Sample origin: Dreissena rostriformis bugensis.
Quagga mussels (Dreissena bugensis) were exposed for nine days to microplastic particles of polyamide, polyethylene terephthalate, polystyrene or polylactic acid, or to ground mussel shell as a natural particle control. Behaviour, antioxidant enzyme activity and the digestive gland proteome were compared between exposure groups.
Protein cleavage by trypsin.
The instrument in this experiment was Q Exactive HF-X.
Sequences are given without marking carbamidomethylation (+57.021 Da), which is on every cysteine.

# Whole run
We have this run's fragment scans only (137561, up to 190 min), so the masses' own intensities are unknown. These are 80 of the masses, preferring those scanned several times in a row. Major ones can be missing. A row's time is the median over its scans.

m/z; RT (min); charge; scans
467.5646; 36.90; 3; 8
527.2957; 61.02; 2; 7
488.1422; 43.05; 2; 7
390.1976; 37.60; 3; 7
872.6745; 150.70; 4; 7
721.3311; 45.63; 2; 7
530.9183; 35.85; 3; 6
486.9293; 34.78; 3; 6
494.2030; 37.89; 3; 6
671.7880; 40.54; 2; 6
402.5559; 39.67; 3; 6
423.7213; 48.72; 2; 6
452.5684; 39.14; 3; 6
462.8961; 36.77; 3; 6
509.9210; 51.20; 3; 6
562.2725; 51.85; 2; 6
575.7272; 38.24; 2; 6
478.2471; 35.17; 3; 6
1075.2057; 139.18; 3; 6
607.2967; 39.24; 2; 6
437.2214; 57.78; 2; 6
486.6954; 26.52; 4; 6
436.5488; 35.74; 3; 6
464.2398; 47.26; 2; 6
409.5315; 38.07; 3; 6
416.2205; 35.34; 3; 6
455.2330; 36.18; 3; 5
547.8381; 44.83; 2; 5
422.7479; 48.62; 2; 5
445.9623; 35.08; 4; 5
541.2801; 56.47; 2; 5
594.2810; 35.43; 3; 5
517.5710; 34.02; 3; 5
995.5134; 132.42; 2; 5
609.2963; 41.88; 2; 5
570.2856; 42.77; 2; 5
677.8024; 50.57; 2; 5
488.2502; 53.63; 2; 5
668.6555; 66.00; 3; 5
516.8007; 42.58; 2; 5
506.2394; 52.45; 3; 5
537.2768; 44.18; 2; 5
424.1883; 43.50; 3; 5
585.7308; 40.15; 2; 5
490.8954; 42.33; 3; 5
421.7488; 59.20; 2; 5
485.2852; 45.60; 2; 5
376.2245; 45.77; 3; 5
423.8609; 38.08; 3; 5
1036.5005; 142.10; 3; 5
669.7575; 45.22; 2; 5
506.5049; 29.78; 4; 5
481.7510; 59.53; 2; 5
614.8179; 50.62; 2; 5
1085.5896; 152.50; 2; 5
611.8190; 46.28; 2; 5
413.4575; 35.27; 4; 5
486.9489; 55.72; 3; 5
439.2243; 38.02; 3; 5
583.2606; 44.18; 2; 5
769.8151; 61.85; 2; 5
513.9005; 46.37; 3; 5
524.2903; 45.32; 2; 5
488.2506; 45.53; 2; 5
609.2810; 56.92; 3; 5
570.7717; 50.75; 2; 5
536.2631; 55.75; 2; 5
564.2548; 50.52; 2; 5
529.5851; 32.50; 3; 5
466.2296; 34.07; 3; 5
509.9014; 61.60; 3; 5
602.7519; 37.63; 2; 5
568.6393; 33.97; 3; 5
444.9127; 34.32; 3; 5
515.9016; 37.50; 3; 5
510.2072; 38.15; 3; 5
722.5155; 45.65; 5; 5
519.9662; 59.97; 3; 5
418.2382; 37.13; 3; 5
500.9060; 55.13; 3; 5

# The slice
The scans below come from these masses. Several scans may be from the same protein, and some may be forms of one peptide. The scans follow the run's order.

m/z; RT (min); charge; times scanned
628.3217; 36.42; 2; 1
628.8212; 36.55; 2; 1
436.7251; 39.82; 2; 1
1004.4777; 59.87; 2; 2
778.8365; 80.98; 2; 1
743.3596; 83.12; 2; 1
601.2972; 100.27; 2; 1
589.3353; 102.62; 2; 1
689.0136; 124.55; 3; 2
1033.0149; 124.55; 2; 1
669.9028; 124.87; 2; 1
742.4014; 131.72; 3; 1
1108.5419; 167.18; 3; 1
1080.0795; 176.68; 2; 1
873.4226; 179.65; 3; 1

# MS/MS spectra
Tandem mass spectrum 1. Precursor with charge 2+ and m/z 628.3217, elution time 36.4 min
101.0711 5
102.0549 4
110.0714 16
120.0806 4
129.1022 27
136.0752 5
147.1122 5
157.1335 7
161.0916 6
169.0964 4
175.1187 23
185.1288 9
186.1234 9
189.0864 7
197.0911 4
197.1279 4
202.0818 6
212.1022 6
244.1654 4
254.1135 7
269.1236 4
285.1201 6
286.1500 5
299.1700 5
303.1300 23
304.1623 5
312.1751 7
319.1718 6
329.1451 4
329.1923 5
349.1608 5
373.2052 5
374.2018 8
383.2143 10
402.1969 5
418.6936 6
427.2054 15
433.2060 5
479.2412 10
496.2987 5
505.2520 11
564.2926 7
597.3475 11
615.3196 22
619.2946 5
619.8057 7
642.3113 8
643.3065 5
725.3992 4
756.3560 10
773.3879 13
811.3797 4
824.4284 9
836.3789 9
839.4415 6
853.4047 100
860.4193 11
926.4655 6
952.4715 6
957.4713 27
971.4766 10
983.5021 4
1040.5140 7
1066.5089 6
Peptide candidates: {"LANPSGTPTGANR": 0.99}
Source protein: TGF-beta-activated kinase 1 and MAP3K7-binding protein 1 (DPMN_035276, A0A9D4M8F7, Dreissena polymorpha)
Peak identities:
m/z 157.1335: a_2
m/z 175.1187: y_1
m/z 185.1288: b_2
m/z 299.1700: b_3
m/z 479.2412: y_10++
m/z 615.3196: y_6
m/z 619.8057: p-NH3++
m/z 756.3560: y_8-NH3
m/z 773.3879: y_8
m/z 860.4193: y_9
m/z 957.4713: y_10
Looks chimeric with: TSNVPNHWSGR, charge 2, m/z 627.80; its peaks: b_2 189.0864, b_3 303.1300, y_3 319.1718, b_4 402.1969, y_4 505.2520, y_5 642.3113, y_7 853.4047, y_8 952.4715, y_9 1066.5089

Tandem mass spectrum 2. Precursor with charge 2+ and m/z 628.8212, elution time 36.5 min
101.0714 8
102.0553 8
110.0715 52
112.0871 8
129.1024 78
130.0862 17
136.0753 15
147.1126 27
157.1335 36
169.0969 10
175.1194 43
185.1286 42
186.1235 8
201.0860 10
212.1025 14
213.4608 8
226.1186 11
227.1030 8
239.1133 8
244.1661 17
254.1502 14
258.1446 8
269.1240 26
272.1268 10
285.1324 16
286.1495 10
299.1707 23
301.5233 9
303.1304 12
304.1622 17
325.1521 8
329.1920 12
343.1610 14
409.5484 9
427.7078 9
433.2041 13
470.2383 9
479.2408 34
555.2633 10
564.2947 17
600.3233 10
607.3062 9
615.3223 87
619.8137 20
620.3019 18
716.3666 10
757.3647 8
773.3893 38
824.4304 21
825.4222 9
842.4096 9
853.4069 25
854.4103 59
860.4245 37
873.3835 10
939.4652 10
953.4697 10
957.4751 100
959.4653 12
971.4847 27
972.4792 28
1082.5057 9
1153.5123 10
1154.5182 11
Peptide candidates: {"LANPSGTPTGANR as its M+1 isotope": 0.99}
Source protein: TGF-beta-activated kinase 1 and MAP3K7-binding protein 1 (DPMN_035276, A0A9D4M8F7, Dreissena polymorpha)
Peak identities:
m/z 112.0871: R-NH3 immonium
m/z 157.1335: a_2
m/z 175.1194: y_1
m/z 185.1286: b_2
m/z 299.1707: b_3
m/z 343.1610: int. PSGT
m/z 470.2383: y_10-H2O++
m/z 479.2408: y_10++
m/z 615.3223: y_6
m/z 619.8137: p-NH3++
m/z 716.3666: y_7
m/z 773.3893: y_8
m/z 842.4096: y_9-H2O
m/z 860.4245: y_9
m/z 939.4652: y_10-H2O
m/z 957.4751: y_10

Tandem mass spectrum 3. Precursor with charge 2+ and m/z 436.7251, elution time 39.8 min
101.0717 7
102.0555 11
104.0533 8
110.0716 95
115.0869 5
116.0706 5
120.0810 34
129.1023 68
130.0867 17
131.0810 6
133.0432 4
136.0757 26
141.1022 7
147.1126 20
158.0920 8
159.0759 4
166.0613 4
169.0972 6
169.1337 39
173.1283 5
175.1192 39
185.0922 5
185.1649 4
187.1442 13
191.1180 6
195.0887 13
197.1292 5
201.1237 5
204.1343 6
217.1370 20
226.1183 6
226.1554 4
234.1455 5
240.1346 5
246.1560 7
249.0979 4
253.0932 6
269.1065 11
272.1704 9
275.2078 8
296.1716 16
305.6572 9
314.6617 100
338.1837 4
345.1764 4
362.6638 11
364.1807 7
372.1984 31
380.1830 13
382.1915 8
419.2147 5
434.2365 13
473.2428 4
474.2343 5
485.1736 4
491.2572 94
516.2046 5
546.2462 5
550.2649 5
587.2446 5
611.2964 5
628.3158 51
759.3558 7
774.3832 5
Peptide candidates: {"IMHTQSR": 0.80, "another sequence or form": 0.20}
Source protein: J domain-containing protein (DPMN_015501, A0A9D4NBN6, Dreissena polymorpha), if the peptide is right
Peak identities:
m/z 101.0717: Q immonium
m/z 104.0533: M immonium
m/z 110.0716: H immonium
m/z 158.0920: y_1-NH3
m/z 175.1192: y_1
m/z 217.1370: a_2
m/z 269.1065: int. MH
m/z 305.6572: y_5-H2O++
m/z 314.6617: y_5++
m/z 364.1807: b_3-H2O
m/z 372.1984: y_3-H2O
m/z 380.1830: y_6++
m/z 382.1915: b_3
m/z 473.2428: y_4-H2O
m/z 474.2343: y_4-NH3
m/z 491.2572: y_4
m/z 611.2964: b_5
m/z 628.3158: y_5
m/z 759.3558: y_6

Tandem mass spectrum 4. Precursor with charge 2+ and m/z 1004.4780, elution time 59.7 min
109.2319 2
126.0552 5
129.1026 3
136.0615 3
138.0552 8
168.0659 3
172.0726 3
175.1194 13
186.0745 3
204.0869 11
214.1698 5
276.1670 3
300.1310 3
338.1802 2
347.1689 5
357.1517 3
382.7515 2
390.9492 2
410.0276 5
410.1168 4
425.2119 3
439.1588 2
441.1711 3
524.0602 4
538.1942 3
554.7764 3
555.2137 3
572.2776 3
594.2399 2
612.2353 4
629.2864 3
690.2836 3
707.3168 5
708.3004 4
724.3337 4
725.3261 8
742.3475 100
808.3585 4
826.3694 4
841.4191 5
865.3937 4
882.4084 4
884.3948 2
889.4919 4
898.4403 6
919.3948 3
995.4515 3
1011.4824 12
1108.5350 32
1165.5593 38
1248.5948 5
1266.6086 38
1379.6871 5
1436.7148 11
Peptide candidates: none found

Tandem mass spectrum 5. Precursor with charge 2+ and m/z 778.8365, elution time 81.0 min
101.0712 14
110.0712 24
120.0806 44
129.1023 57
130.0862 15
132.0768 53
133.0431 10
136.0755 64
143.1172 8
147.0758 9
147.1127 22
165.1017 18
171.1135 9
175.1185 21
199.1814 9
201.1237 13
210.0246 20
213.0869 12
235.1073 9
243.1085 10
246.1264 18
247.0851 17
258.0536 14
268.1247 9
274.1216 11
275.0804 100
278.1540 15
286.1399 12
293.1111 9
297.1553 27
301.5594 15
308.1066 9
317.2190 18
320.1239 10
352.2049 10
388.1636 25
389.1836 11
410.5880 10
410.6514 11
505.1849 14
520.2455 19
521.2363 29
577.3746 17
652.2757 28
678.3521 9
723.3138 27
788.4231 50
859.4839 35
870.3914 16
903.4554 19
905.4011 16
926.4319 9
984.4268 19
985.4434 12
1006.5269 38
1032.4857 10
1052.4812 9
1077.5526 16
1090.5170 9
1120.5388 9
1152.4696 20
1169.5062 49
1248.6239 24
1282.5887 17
Peptide candidates: {"NCIGQNFAMNEMK": 0.99}
Source protein: Cytochrome P450 (DPMN_007770, A0A9D4RZ02, Dreissena polymorpha)
Peak identities:
m/z 101.0712: Q immonium
m/z 120.0806: F immonium
m/z 129.1023: y_1-H2O
m/z 130.0862: y_1-NH3
m/z 133.0431: C(cam) immonium
m/z 147.1127: y_1
m/z 247.0851: a_2
m/z 258.0536: b_2-NH3
m/z 275.0804: b_2
m/z 278.1540: y_2
m/z 388.1636: b_3
m/z 389.1836: y_3-H2O
m/z 521.2363: y_4
m/z 652.2757: y_5
m/z 723.3138: y_6
m/z 870.3914: y_7
m/z 905.4011: b_8
m/z 984.4268: y_8
m/z 1152.4696: y_10-NH3
m/z 1169.5062: y_10
m/z 1282.5887: y_11

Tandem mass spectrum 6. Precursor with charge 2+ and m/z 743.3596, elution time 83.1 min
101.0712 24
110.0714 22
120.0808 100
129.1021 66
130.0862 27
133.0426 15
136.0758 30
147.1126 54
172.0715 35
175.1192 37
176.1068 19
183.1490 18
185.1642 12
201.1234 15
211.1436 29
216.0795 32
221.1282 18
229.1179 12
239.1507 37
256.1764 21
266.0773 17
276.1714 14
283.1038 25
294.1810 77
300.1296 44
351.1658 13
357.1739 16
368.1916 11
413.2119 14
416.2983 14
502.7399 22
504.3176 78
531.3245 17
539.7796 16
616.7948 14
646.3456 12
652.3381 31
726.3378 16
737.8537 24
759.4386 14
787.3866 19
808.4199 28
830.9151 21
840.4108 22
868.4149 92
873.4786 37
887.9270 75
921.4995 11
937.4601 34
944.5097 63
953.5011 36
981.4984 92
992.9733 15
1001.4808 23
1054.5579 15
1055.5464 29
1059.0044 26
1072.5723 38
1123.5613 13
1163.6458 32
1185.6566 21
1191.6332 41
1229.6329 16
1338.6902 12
Peptide candidates: {"FTNSDLGDNYIVK": 0.80, "another sequence or form": 0.20}
Source protein: Carbonic anhydrase (DPMN_033642, A0A9D4M626, Dreissena polymorpha), if the peptide is right
Peak identities:
m/z 120.0808: F immonium
m/z 129.1021: y_1-H2O
m/z 130.0862: y_1-NH3
m/z 136.0758: Y immonium
m/z 147.1126: y_1
m/z 221.1282: a_2
m/z 504.3176: y_4-H2O
m/z 808.4199: y_7
m/z 921.4995: y_8
m/z 1123.5613: y_10

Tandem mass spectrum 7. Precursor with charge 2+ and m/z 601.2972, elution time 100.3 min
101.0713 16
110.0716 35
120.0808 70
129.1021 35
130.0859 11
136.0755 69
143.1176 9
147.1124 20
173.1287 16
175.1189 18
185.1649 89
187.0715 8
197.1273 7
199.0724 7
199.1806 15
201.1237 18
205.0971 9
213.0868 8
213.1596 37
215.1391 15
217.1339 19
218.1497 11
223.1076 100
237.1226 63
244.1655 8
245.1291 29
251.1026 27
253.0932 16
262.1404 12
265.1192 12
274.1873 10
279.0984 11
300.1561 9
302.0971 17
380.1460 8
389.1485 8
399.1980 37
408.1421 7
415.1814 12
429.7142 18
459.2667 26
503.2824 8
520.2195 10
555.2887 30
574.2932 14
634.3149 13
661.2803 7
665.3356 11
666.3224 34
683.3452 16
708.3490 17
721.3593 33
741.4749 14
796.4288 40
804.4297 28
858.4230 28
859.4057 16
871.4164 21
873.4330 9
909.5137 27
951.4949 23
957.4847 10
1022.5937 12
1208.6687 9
Peptide candidates: {"SYFGLMQEVK": 0.99}
Source protein: Carbonic anhydrase (DPMN_033642, A0A9D4M626, Dreissena polymorpha)
Peak identities:
m/z 101.0713: Q immonium
m/z 120.0808: F immonium
m/z 129.1021: y_1-H2O
m/z 130.0859: y_1-NH3
m/z 136.0755: Y immonium
m/z 147.1124: y_1
m/z 223.1076: a_2
m/z 251.1026: b_2
m/z 389.1485: int. MQE
m/z 503.2824: y_4
m/z 804.4297: y_7
m/z 951.4949: y_8

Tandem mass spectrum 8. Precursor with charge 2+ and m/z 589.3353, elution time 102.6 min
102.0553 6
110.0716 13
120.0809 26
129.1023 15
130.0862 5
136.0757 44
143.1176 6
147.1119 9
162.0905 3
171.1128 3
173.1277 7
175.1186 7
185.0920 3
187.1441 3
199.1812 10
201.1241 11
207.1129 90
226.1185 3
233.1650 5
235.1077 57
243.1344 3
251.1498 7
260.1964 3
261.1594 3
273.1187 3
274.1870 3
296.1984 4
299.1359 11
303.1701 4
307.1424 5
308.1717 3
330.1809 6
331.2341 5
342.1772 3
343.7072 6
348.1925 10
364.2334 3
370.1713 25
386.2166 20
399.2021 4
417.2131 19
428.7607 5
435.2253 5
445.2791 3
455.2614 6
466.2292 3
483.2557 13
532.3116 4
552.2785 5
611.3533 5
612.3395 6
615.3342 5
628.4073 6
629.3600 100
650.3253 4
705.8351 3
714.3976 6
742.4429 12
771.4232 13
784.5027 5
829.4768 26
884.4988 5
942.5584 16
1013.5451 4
Peptide candidates: {"SFLSIPSNALK as its M+1 isotope": 0.99}
Source protein: COMM domain-containing protein (DPMN_117609, A0A9D4GII7, Dreissena polymorpha)
Peak identities:
m/z 120.0809: F immonium
m/z 129.1023: y_1-H2O
m/z 130.0862: y_1-NH3
m/z 147.1119: y_1
m/z 173.1277: int. LS-CO
m/z 185.0920: int. PS
m/z 201.1241: int. LS
m/z 207.1129: a_2
m/z 233.1650: int. FL-CO
m/z 235.1077: b_2
m/z 260.1964: y_2
m/z 261.1594: int. FL
m/z 273.1187: int. SNA
m/z 299.1359: int. PSN
m/z 330.1809: b_3-H2O
m/z 331.2341: y_3
m/z 348.1925: b_3
m/z 370.1713: int. PSNA
m/z 417.2131: b_4-H2O
m/z 435.2253: b_4
m/z 445.2791: y_4
m/z 483.2557: int. PSNAL
m/z 532.3116: y_5
m/z 611.3533: y_6-H2O
m/z 612.3395: y_6-NH3
m/z 629.3600: y_6
m/z 742.4429: y_7
m/z 829.4768: y_8
m/z 942.5584: y_9
m/z 1013.5451: b_10-NH3

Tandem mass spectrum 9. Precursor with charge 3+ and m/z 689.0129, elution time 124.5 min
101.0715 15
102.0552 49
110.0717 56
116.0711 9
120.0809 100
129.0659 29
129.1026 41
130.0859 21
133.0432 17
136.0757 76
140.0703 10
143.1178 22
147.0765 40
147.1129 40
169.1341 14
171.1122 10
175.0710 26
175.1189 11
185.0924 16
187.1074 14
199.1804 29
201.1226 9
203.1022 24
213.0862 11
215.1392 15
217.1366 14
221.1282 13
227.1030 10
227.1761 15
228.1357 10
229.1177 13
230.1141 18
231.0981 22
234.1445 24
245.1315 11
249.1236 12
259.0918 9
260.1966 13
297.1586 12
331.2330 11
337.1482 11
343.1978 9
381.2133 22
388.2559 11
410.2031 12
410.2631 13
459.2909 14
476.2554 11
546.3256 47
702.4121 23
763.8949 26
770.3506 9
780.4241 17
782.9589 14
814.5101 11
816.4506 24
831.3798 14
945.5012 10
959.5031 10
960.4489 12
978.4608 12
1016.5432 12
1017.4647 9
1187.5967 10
Peptide candidates: {"LMTQLEDFAAENGVSAGALK": 0.99}
Source protein: COMM domain-containing protein (DPMN_117609, A0A9D4GII7, Dreissena polymorpha)
Peak identities:
m/z 101.0715: Q immonium
m/z 102.0552: E immonium
m/z 120.0809: F immonium
m/z 129.1026: y_1-H2O
m/z 130.0859: y_1-NH3
m/z 147.1129: y_1
m/z 217.1366: a_2
m/z 245.1315: b_2
m/z 260.1966: y_2
m/z 331.2330: y_3
m/z 343.1978: y_8-NH3++
m/z 388.2559: y_4
m/z 459.2909: y_5
m/z 546.3256: y_6
m/z 702.4121: y_8
m/z 816.4506: y_9
m/z 831.3798: b_7
m/z 945.5012: y_10
m/z 960.4489: b_8-H2O
m/z 978.4608: b_8
m/z 1016.5432: y_11

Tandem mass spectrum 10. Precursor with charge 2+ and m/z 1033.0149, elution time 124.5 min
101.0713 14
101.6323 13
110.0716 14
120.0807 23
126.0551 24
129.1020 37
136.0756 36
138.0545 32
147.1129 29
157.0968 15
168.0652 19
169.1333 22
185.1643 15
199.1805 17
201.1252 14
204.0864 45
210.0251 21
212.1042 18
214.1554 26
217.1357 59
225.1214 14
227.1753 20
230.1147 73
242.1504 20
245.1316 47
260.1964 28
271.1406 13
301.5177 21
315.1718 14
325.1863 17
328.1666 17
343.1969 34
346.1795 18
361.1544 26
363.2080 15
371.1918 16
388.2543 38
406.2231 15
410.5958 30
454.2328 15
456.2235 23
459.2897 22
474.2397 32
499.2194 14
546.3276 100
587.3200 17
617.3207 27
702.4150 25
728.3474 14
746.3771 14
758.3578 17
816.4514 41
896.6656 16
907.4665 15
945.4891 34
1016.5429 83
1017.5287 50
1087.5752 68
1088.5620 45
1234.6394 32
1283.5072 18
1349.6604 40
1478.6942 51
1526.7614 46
Same neutral mass as scan 9, in a different charge state and at about the same time. Shared peaks include scan 9's y_2, y_4, y_5, y_6, y_8, y_9, y_10 and y_11.
Peptide candidates: {"LMTQLEDFAAENGVSAGALK": 0.99}
Source protein: COMM domain-containing protein (DPMN_117609, A0A9D4GII7, Dreissena polymorpha)
Peak identities:
m/z 101.0713: Q immonium
m/z 120.0807: F immonium
m/z 129.1020: y_1-H2O
m/z 147.1129: y_1
m/z 157.0968: int. GV
m/z 212.1042: int. TQ-H2O
m/z 214.1554: int. QL-CO
m/z 217.1357: a_2
m/z 230.1147: int. TQ
m/z 242.1504: int. QL
m/z 245.1316: b_2
m/z 260.1964: y_2
m/z 271.1406: int. NGV
m/z 325.1863: int. TQL-H2O
m/z 328.1666: b_3-H2O
m/z 343.1969: int. TQL
m/z 346.1795: b_3
m/z 361.1544: int. MTQ
m/z 371.1918: int. QLE
m/z 388.2543: y_4
m/z 456.2235: b_4-H2O
m/z 459.2897: y_5
m/z 474.2397: b_4
m/z 546.3276: y_6
m/z 587.3200: b_5
m/z 702.4150: y_8
m/z 816.4514: y_9
m/z 945.4891: y_10
m/z 1016.5429: y_11
m/z 1087.5752: y_12
m/z 1234.6394: y_13
m/z 1349.6604: y_14
m/z 1478.6942: y_15

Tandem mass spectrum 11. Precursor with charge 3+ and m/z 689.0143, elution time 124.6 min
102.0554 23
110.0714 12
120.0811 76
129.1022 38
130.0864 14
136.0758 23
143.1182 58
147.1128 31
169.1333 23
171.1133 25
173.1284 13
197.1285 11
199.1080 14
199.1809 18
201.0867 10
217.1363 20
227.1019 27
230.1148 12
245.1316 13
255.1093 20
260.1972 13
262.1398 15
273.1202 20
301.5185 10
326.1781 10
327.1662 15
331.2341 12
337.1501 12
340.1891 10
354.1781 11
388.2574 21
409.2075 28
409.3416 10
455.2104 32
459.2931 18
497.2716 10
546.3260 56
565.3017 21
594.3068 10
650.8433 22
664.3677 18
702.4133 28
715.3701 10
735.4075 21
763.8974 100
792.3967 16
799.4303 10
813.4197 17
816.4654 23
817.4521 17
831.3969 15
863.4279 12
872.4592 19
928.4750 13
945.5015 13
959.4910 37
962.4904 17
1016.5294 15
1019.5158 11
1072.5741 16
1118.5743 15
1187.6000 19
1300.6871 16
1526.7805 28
The same precursor as scan 9 and at about the same time. The peaks in common include that scan's y_3, y_4, y_5, y_6, y_8, y_9, y_10 and y_11.
Peptide candidates: {"LMTQLEDFAAENGVSAGALK": 0.99}
Source protein: COMM domain-containing protein (DPMN_117609, A0A9D4GII7, Dreissena polymorpha)
Peak identities:
m/z 102.0554: E immonium
m/z 120.0811: F immonium
m/z 129.1022: y_1-H2O
m/z 130.0864: y_1-NH3
m/z 147.1128: y_1
m/z 217.1363: a_2
m/z 245.1316: b_2
m/z 260.1972: y_2
m/z 331.2341: y_3
m/z 388.2574: y_4
m/z 459.2931: y_5
m/z 546.3260: y_6
m/z 702.4133: y_8
m/z 799.4303: y_9-NH3
m/z 816.4654: y_9
m/z 831.3969: b_7
m/z 928.4750: y_10-NH3
m/z 945.5015: y_10
m/z 1016.5294: y_11

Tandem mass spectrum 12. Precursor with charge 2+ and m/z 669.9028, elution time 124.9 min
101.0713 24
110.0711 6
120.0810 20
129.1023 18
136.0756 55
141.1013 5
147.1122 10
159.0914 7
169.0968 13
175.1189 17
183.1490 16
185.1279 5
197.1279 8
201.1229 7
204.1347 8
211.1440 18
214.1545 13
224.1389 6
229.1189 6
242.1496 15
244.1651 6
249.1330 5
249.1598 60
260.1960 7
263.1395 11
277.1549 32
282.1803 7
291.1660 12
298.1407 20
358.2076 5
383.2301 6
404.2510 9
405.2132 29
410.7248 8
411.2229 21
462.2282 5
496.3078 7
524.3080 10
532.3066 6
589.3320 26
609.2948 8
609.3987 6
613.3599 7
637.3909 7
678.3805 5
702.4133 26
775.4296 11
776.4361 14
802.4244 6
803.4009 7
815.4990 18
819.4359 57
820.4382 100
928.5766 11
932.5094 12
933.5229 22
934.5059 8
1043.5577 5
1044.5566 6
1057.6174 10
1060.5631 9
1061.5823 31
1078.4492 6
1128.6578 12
Peptide candidates: {"LPAELLLGQLSGK": 0.99}
Source protein: TGF-beta-activated kinase 1 and MAP3K7-binding protein 1 (DPMN_035276, A0A9D4M8F7, Dreissena polymorpha)
Peak identities:
m/z 101.0713: Q immonium
m/z 129.1023: y_1-H2O
m/z 147.1122: y_1
m/z 183.1490: a_2
m/z 204.1347: y_2
m/z 211.1440: b_2
m/z 282.1803: b_3
m/z 291.1660: y_3
m/z 298.1407: int. PAE
m/z 383.2301: a_4
m/z 404.2510: y_4
m/z 411.2229: b_4
m/z 524.3080: b_5
m/z 532.3066: y_5
m/z 589.3320: y_6
m/z 609.3987: a_6
m/z 613.3599: y_12++
m/z 637.3909: b_6
m/z 702.4133: y_7
m/z 815.4990: y_8
m/z 928.5766: y_9
m/z 1057.6174: y_10
m/z 1128.6578: y_11

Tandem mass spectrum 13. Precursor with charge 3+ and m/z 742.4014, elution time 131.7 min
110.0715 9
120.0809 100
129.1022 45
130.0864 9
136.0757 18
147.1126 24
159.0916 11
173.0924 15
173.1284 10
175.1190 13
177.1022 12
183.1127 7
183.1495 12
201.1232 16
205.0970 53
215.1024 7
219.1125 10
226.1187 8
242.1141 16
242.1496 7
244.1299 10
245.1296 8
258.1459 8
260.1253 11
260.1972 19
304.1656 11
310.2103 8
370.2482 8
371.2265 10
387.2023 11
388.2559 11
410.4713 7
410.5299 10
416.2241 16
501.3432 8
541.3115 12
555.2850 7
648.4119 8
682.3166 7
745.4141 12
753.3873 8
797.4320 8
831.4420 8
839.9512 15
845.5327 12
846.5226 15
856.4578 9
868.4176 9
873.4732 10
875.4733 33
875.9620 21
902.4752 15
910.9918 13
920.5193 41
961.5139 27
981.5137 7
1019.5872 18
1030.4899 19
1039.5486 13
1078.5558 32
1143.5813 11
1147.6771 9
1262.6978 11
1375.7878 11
Peptide candidates: {"FGVTAASSELDKVGNTFLQLK": 0.99}
Source protein: COMM domain-containing protein (DPMN_117609, A0A9D4GII7, Dreissena polymorpha)
Peak identities:
m/z 120.0809: F immonium
m/z 129.1022: y_1-H2O
m/z 130.0864: y_1-NH3
m/z 147.1126: y_1
m/z 173.0924: int. TA
m/z 173.1284: int. VT-CO
m/z 177.1022: a_2
m/z 183.1127: int. VT-H2O
m/z 201.1232: int. VT
m/z 205.0970: b_2
m/z 242.1496: int. LQ
m/z 244.1299: int. DK
m/z 258.1459: int. GVT
m/z 260.1972: y_2
m/z 304.1656: b_3
m/z 371.2265: y_3-NH3
m/z 387.2023: b_4-H2O
m/z 388.2559: y_3
m/z 501.3432: y_4
m/z 648.4119: y_5
m/z 831.4420: y_15-NH3++
m/z 839.9512: y_15++
m/z 875.4733: y_16++
m/z 902.4752: y_17-NH3++
m/z 910.9918: y_17++
m/z 920.5193: y_8
m/z 961.5139: y_18++
m/z 1019.5872: y_9
m/z 1039.5486: y_20++
m/z 1147.6771: y_10
m/z 1262.6978: y_11
m/z 1375.7878: y_12

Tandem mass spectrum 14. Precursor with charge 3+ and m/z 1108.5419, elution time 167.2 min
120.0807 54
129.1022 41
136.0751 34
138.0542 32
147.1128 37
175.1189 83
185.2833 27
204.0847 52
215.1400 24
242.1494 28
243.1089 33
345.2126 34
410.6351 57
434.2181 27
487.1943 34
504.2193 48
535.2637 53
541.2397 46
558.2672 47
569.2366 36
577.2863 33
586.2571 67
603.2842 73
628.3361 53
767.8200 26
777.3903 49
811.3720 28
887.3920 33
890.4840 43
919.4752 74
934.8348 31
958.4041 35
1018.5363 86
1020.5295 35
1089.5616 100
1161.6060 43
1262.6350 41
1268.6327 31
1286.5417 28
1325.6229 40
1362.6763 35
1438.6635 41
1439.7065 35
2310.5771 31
Peptide candidates: {"NAGNFVPYPDDLEQIANTTTAAGALELTCVR as its M+2 isotope": 0.85, "another sequence or form": 0.15}
Source protein: Carbonic anhydrase (DPMN_033642, A0A9D4M626, Dreissena polymorpha)
Peak identities:
m/z 120.0807: F immonium
m/z 136.0751: Y immonium
m/z 175.1189: y_1
m/z 215.1400: int. LT
m/z 242.1494: int. QI
m/z 243.1089: b_3
m/z 434.2181: y_3
m/z 487.1943: b_5-NH3
m/z 504.2193: b_5
m/z 535.2637: y_4
m/z 586.2571: b_6-NH3
m/z 603.2842: b_6
m/z 777.3903: y_6
m/z 890.4840: y_7
m/z 1018.5363: y_9
m/z 1089.5616: y_10

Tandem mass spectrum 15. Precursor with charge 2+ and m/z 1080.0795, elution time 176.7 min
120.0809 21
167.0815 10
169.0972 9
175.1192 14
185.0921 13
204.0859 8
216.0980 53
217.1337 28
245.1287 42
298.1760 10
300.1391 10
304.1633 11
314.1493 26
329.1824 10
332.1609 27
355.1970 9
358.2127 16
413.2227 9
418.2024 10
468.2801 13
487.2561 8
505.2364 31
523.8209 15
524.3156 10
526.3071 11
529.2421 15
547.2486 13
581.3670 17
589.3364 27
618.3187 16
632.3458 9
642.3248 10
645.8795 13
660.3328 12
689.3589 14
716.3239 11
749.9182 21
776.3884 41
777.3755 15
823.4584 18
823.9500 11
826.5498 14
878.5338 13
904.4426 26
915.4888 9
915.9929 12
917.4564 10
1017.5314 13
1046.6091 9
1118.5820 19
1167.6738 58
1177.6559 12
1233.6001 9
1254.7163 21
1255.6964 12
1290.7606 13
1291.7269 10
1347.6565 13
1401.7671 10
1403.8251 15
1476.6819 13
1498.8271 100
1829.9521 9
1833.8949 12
Peptide candidates: not identified

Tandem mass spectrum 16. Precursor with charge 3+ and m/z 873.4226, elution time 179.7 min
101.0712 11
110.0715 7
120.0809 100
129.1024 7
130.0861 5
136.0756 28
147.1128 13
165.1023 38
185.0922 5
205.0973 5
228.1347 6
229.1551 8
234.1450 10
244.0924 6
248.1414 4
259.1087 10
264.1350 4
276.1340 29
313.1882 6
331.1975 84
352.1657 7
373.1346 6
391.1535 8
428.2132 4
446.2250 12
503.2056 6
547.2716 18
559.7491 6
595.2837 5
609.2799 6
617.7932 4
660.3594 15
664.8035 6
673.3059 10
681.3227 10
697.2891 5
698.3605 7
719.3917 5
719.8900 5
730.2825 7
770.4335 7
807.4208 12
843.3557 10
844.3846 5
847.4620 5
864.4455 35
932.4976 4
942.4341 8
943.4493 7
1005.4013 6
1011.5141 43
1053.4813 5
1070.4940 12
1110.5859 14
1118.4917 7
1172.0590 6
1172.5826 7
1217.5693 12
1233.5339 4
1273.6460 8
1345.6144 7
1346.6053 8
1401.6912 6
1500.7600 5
Peptide candidates: {"FQDEQYGHLVQYVFGFLTDPSK": 0.99}
Source protein: COMM domain-containing protein (DPMN_117609, A0A9D4GII7, Dreissena polymorpha)
Peak identities:
m/z 101.0712: Q immonium
m/z 110.0715: H immonium
m/z 120.0809: F immonium
m/z 129.1024: y_1-H2O
m/z 130.0861: y_1-NH3
m/z 136.0756: Y immonium
m/z 147.1128: y_1
m/z 185.0922: int. PS
m/z 205.0973: int. FG
m/z 228.1347: int. VQ
m/z 234.1450: y_2
m/z 244.0924: int. QD
m/z 248.1414: a_2
m/z 259.1087: b_2-NH3
m/z 276.1340: b_2
m/z 313.1882: y_3-H2O
m/z 331.1975: y_3
m/z 352.1657: int. FGF
m/z 373.1346: int. QDE
m/z 428.2132: y_4-H2O
m/z 446.2250: y_4
m/z 503.2056: b_8++
m/z 547.2716: y_5
m/z 559.7491: b_9++
m/z 609.2799: b_10++
m/z 660.3594: y_6
m/z 664.8035: b_11-NH3++
m/z 673.3059: b_11++
m/z 807.4208: y_7
m/z 864.4455: y_8
m/z 1005.4013: b_8
m/z 1011.5141: y_9
m/z 1110.5859: y_10
m/z 1118.4917: b_9
m/z 1172.0590: y_20++
m/z 1217.5693: b_10
m/z 1273.6460: y_11
m/z 1345.6144: b_11
m/z 1401.6912: y_12
m/z 1500.7600: y_13

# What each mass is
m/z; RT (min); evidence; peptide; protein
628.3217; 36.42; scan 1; LANPSGTPTGANR; TGF-beta-activated kinase 1 and MAP3K7-binding protein 1 (A0A9D4M8F7)
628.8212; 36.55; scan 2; LANPSGTPTGANR as its M+1 isotope; TGF-beta-activated kinase 1 and MAP3K7-binding protein 1 (A0A9D4M8F7)
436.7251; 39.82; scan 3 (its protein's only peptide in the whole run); IMHTQSR (uncertain); J domain-containing protein (A0A9D4NBN6), if the peptide is right (rests on one peptide)
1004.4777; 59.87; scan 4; unknown; -
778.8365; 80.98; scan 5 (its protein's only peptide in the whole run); NCIGQNFAMNEMK; Cytochrome P450 (A0A9D4RZ02) (rests on one peptide)
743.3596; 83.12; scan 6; FTNSDLGDNYIVK (uncertain); Carbonic anhydrase (A0A9D4M626), if the peptide is right
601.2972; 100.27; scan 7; SYFGLMQEVK; Carbonic anhydrase (A0A9D4M626)
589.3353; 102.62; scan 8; SFLSIPSNALK as its M+1 isotope; COMM domain-containing protein (A0A9D4GII7)
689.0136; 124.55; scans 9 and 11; LMTQLEDFAAENGVSAGALK; COMM domain-containing protein (A0A9D4GII7)
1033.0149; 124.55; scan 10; LMTQLEDFAAENGVSAGALK; COMM domain-containing protein (A0A9D4GII7)
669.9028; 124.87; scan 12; LPAELLLGQLSGK; TGF-beta-activated kinase 1 and MAP3K7-binding protein 1 (A0A9D4M8F7)
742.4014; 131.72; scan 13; FGVTAASSELDKVGNTFLQLK; COMM domain-containing protein (A0A9D4GII7)
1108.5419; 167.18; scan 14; NAGNFVPYPDDLEQIANTTTAAGALELTCVR as its M+2 isotope; Carbonic anhydrase (A0A9D4M626)
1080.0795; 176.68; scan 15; unknown; -
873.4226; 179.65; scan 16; FQDEQYGHLVQYVFGFLTDPSK; COMM domain-containing protein (A0A9D4GII7)

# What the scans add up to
- Scans 1, 2 and 12: 2 peptides of TGF-beta-activated kinase 1 and MAP3K7-binding protein 1 (DPMN_035276, A0A9D4M8F7, Dreissena polymorpha). These scans cover residues 92-104 and 379-391 of its 562 residues.
- Scans 7 and 14: 2 peptides of Carbonic anhydrase (DPMN_033642, A0A9D4M626, Dreissena polymorpha). These scans cover residues 65-95 and 243-252 of its 263 residues. Scan 6 may belong here too.
- Scans 8, 9, 10, 11, 13 and 16: 4 peptides of COMM domain-containing protein (DPMN_117609, A0A9D4GII7, Dreissena polymorpha). These scans cover residues 19-40, 44-63, 68-78 and 135-155 of its 194 residues.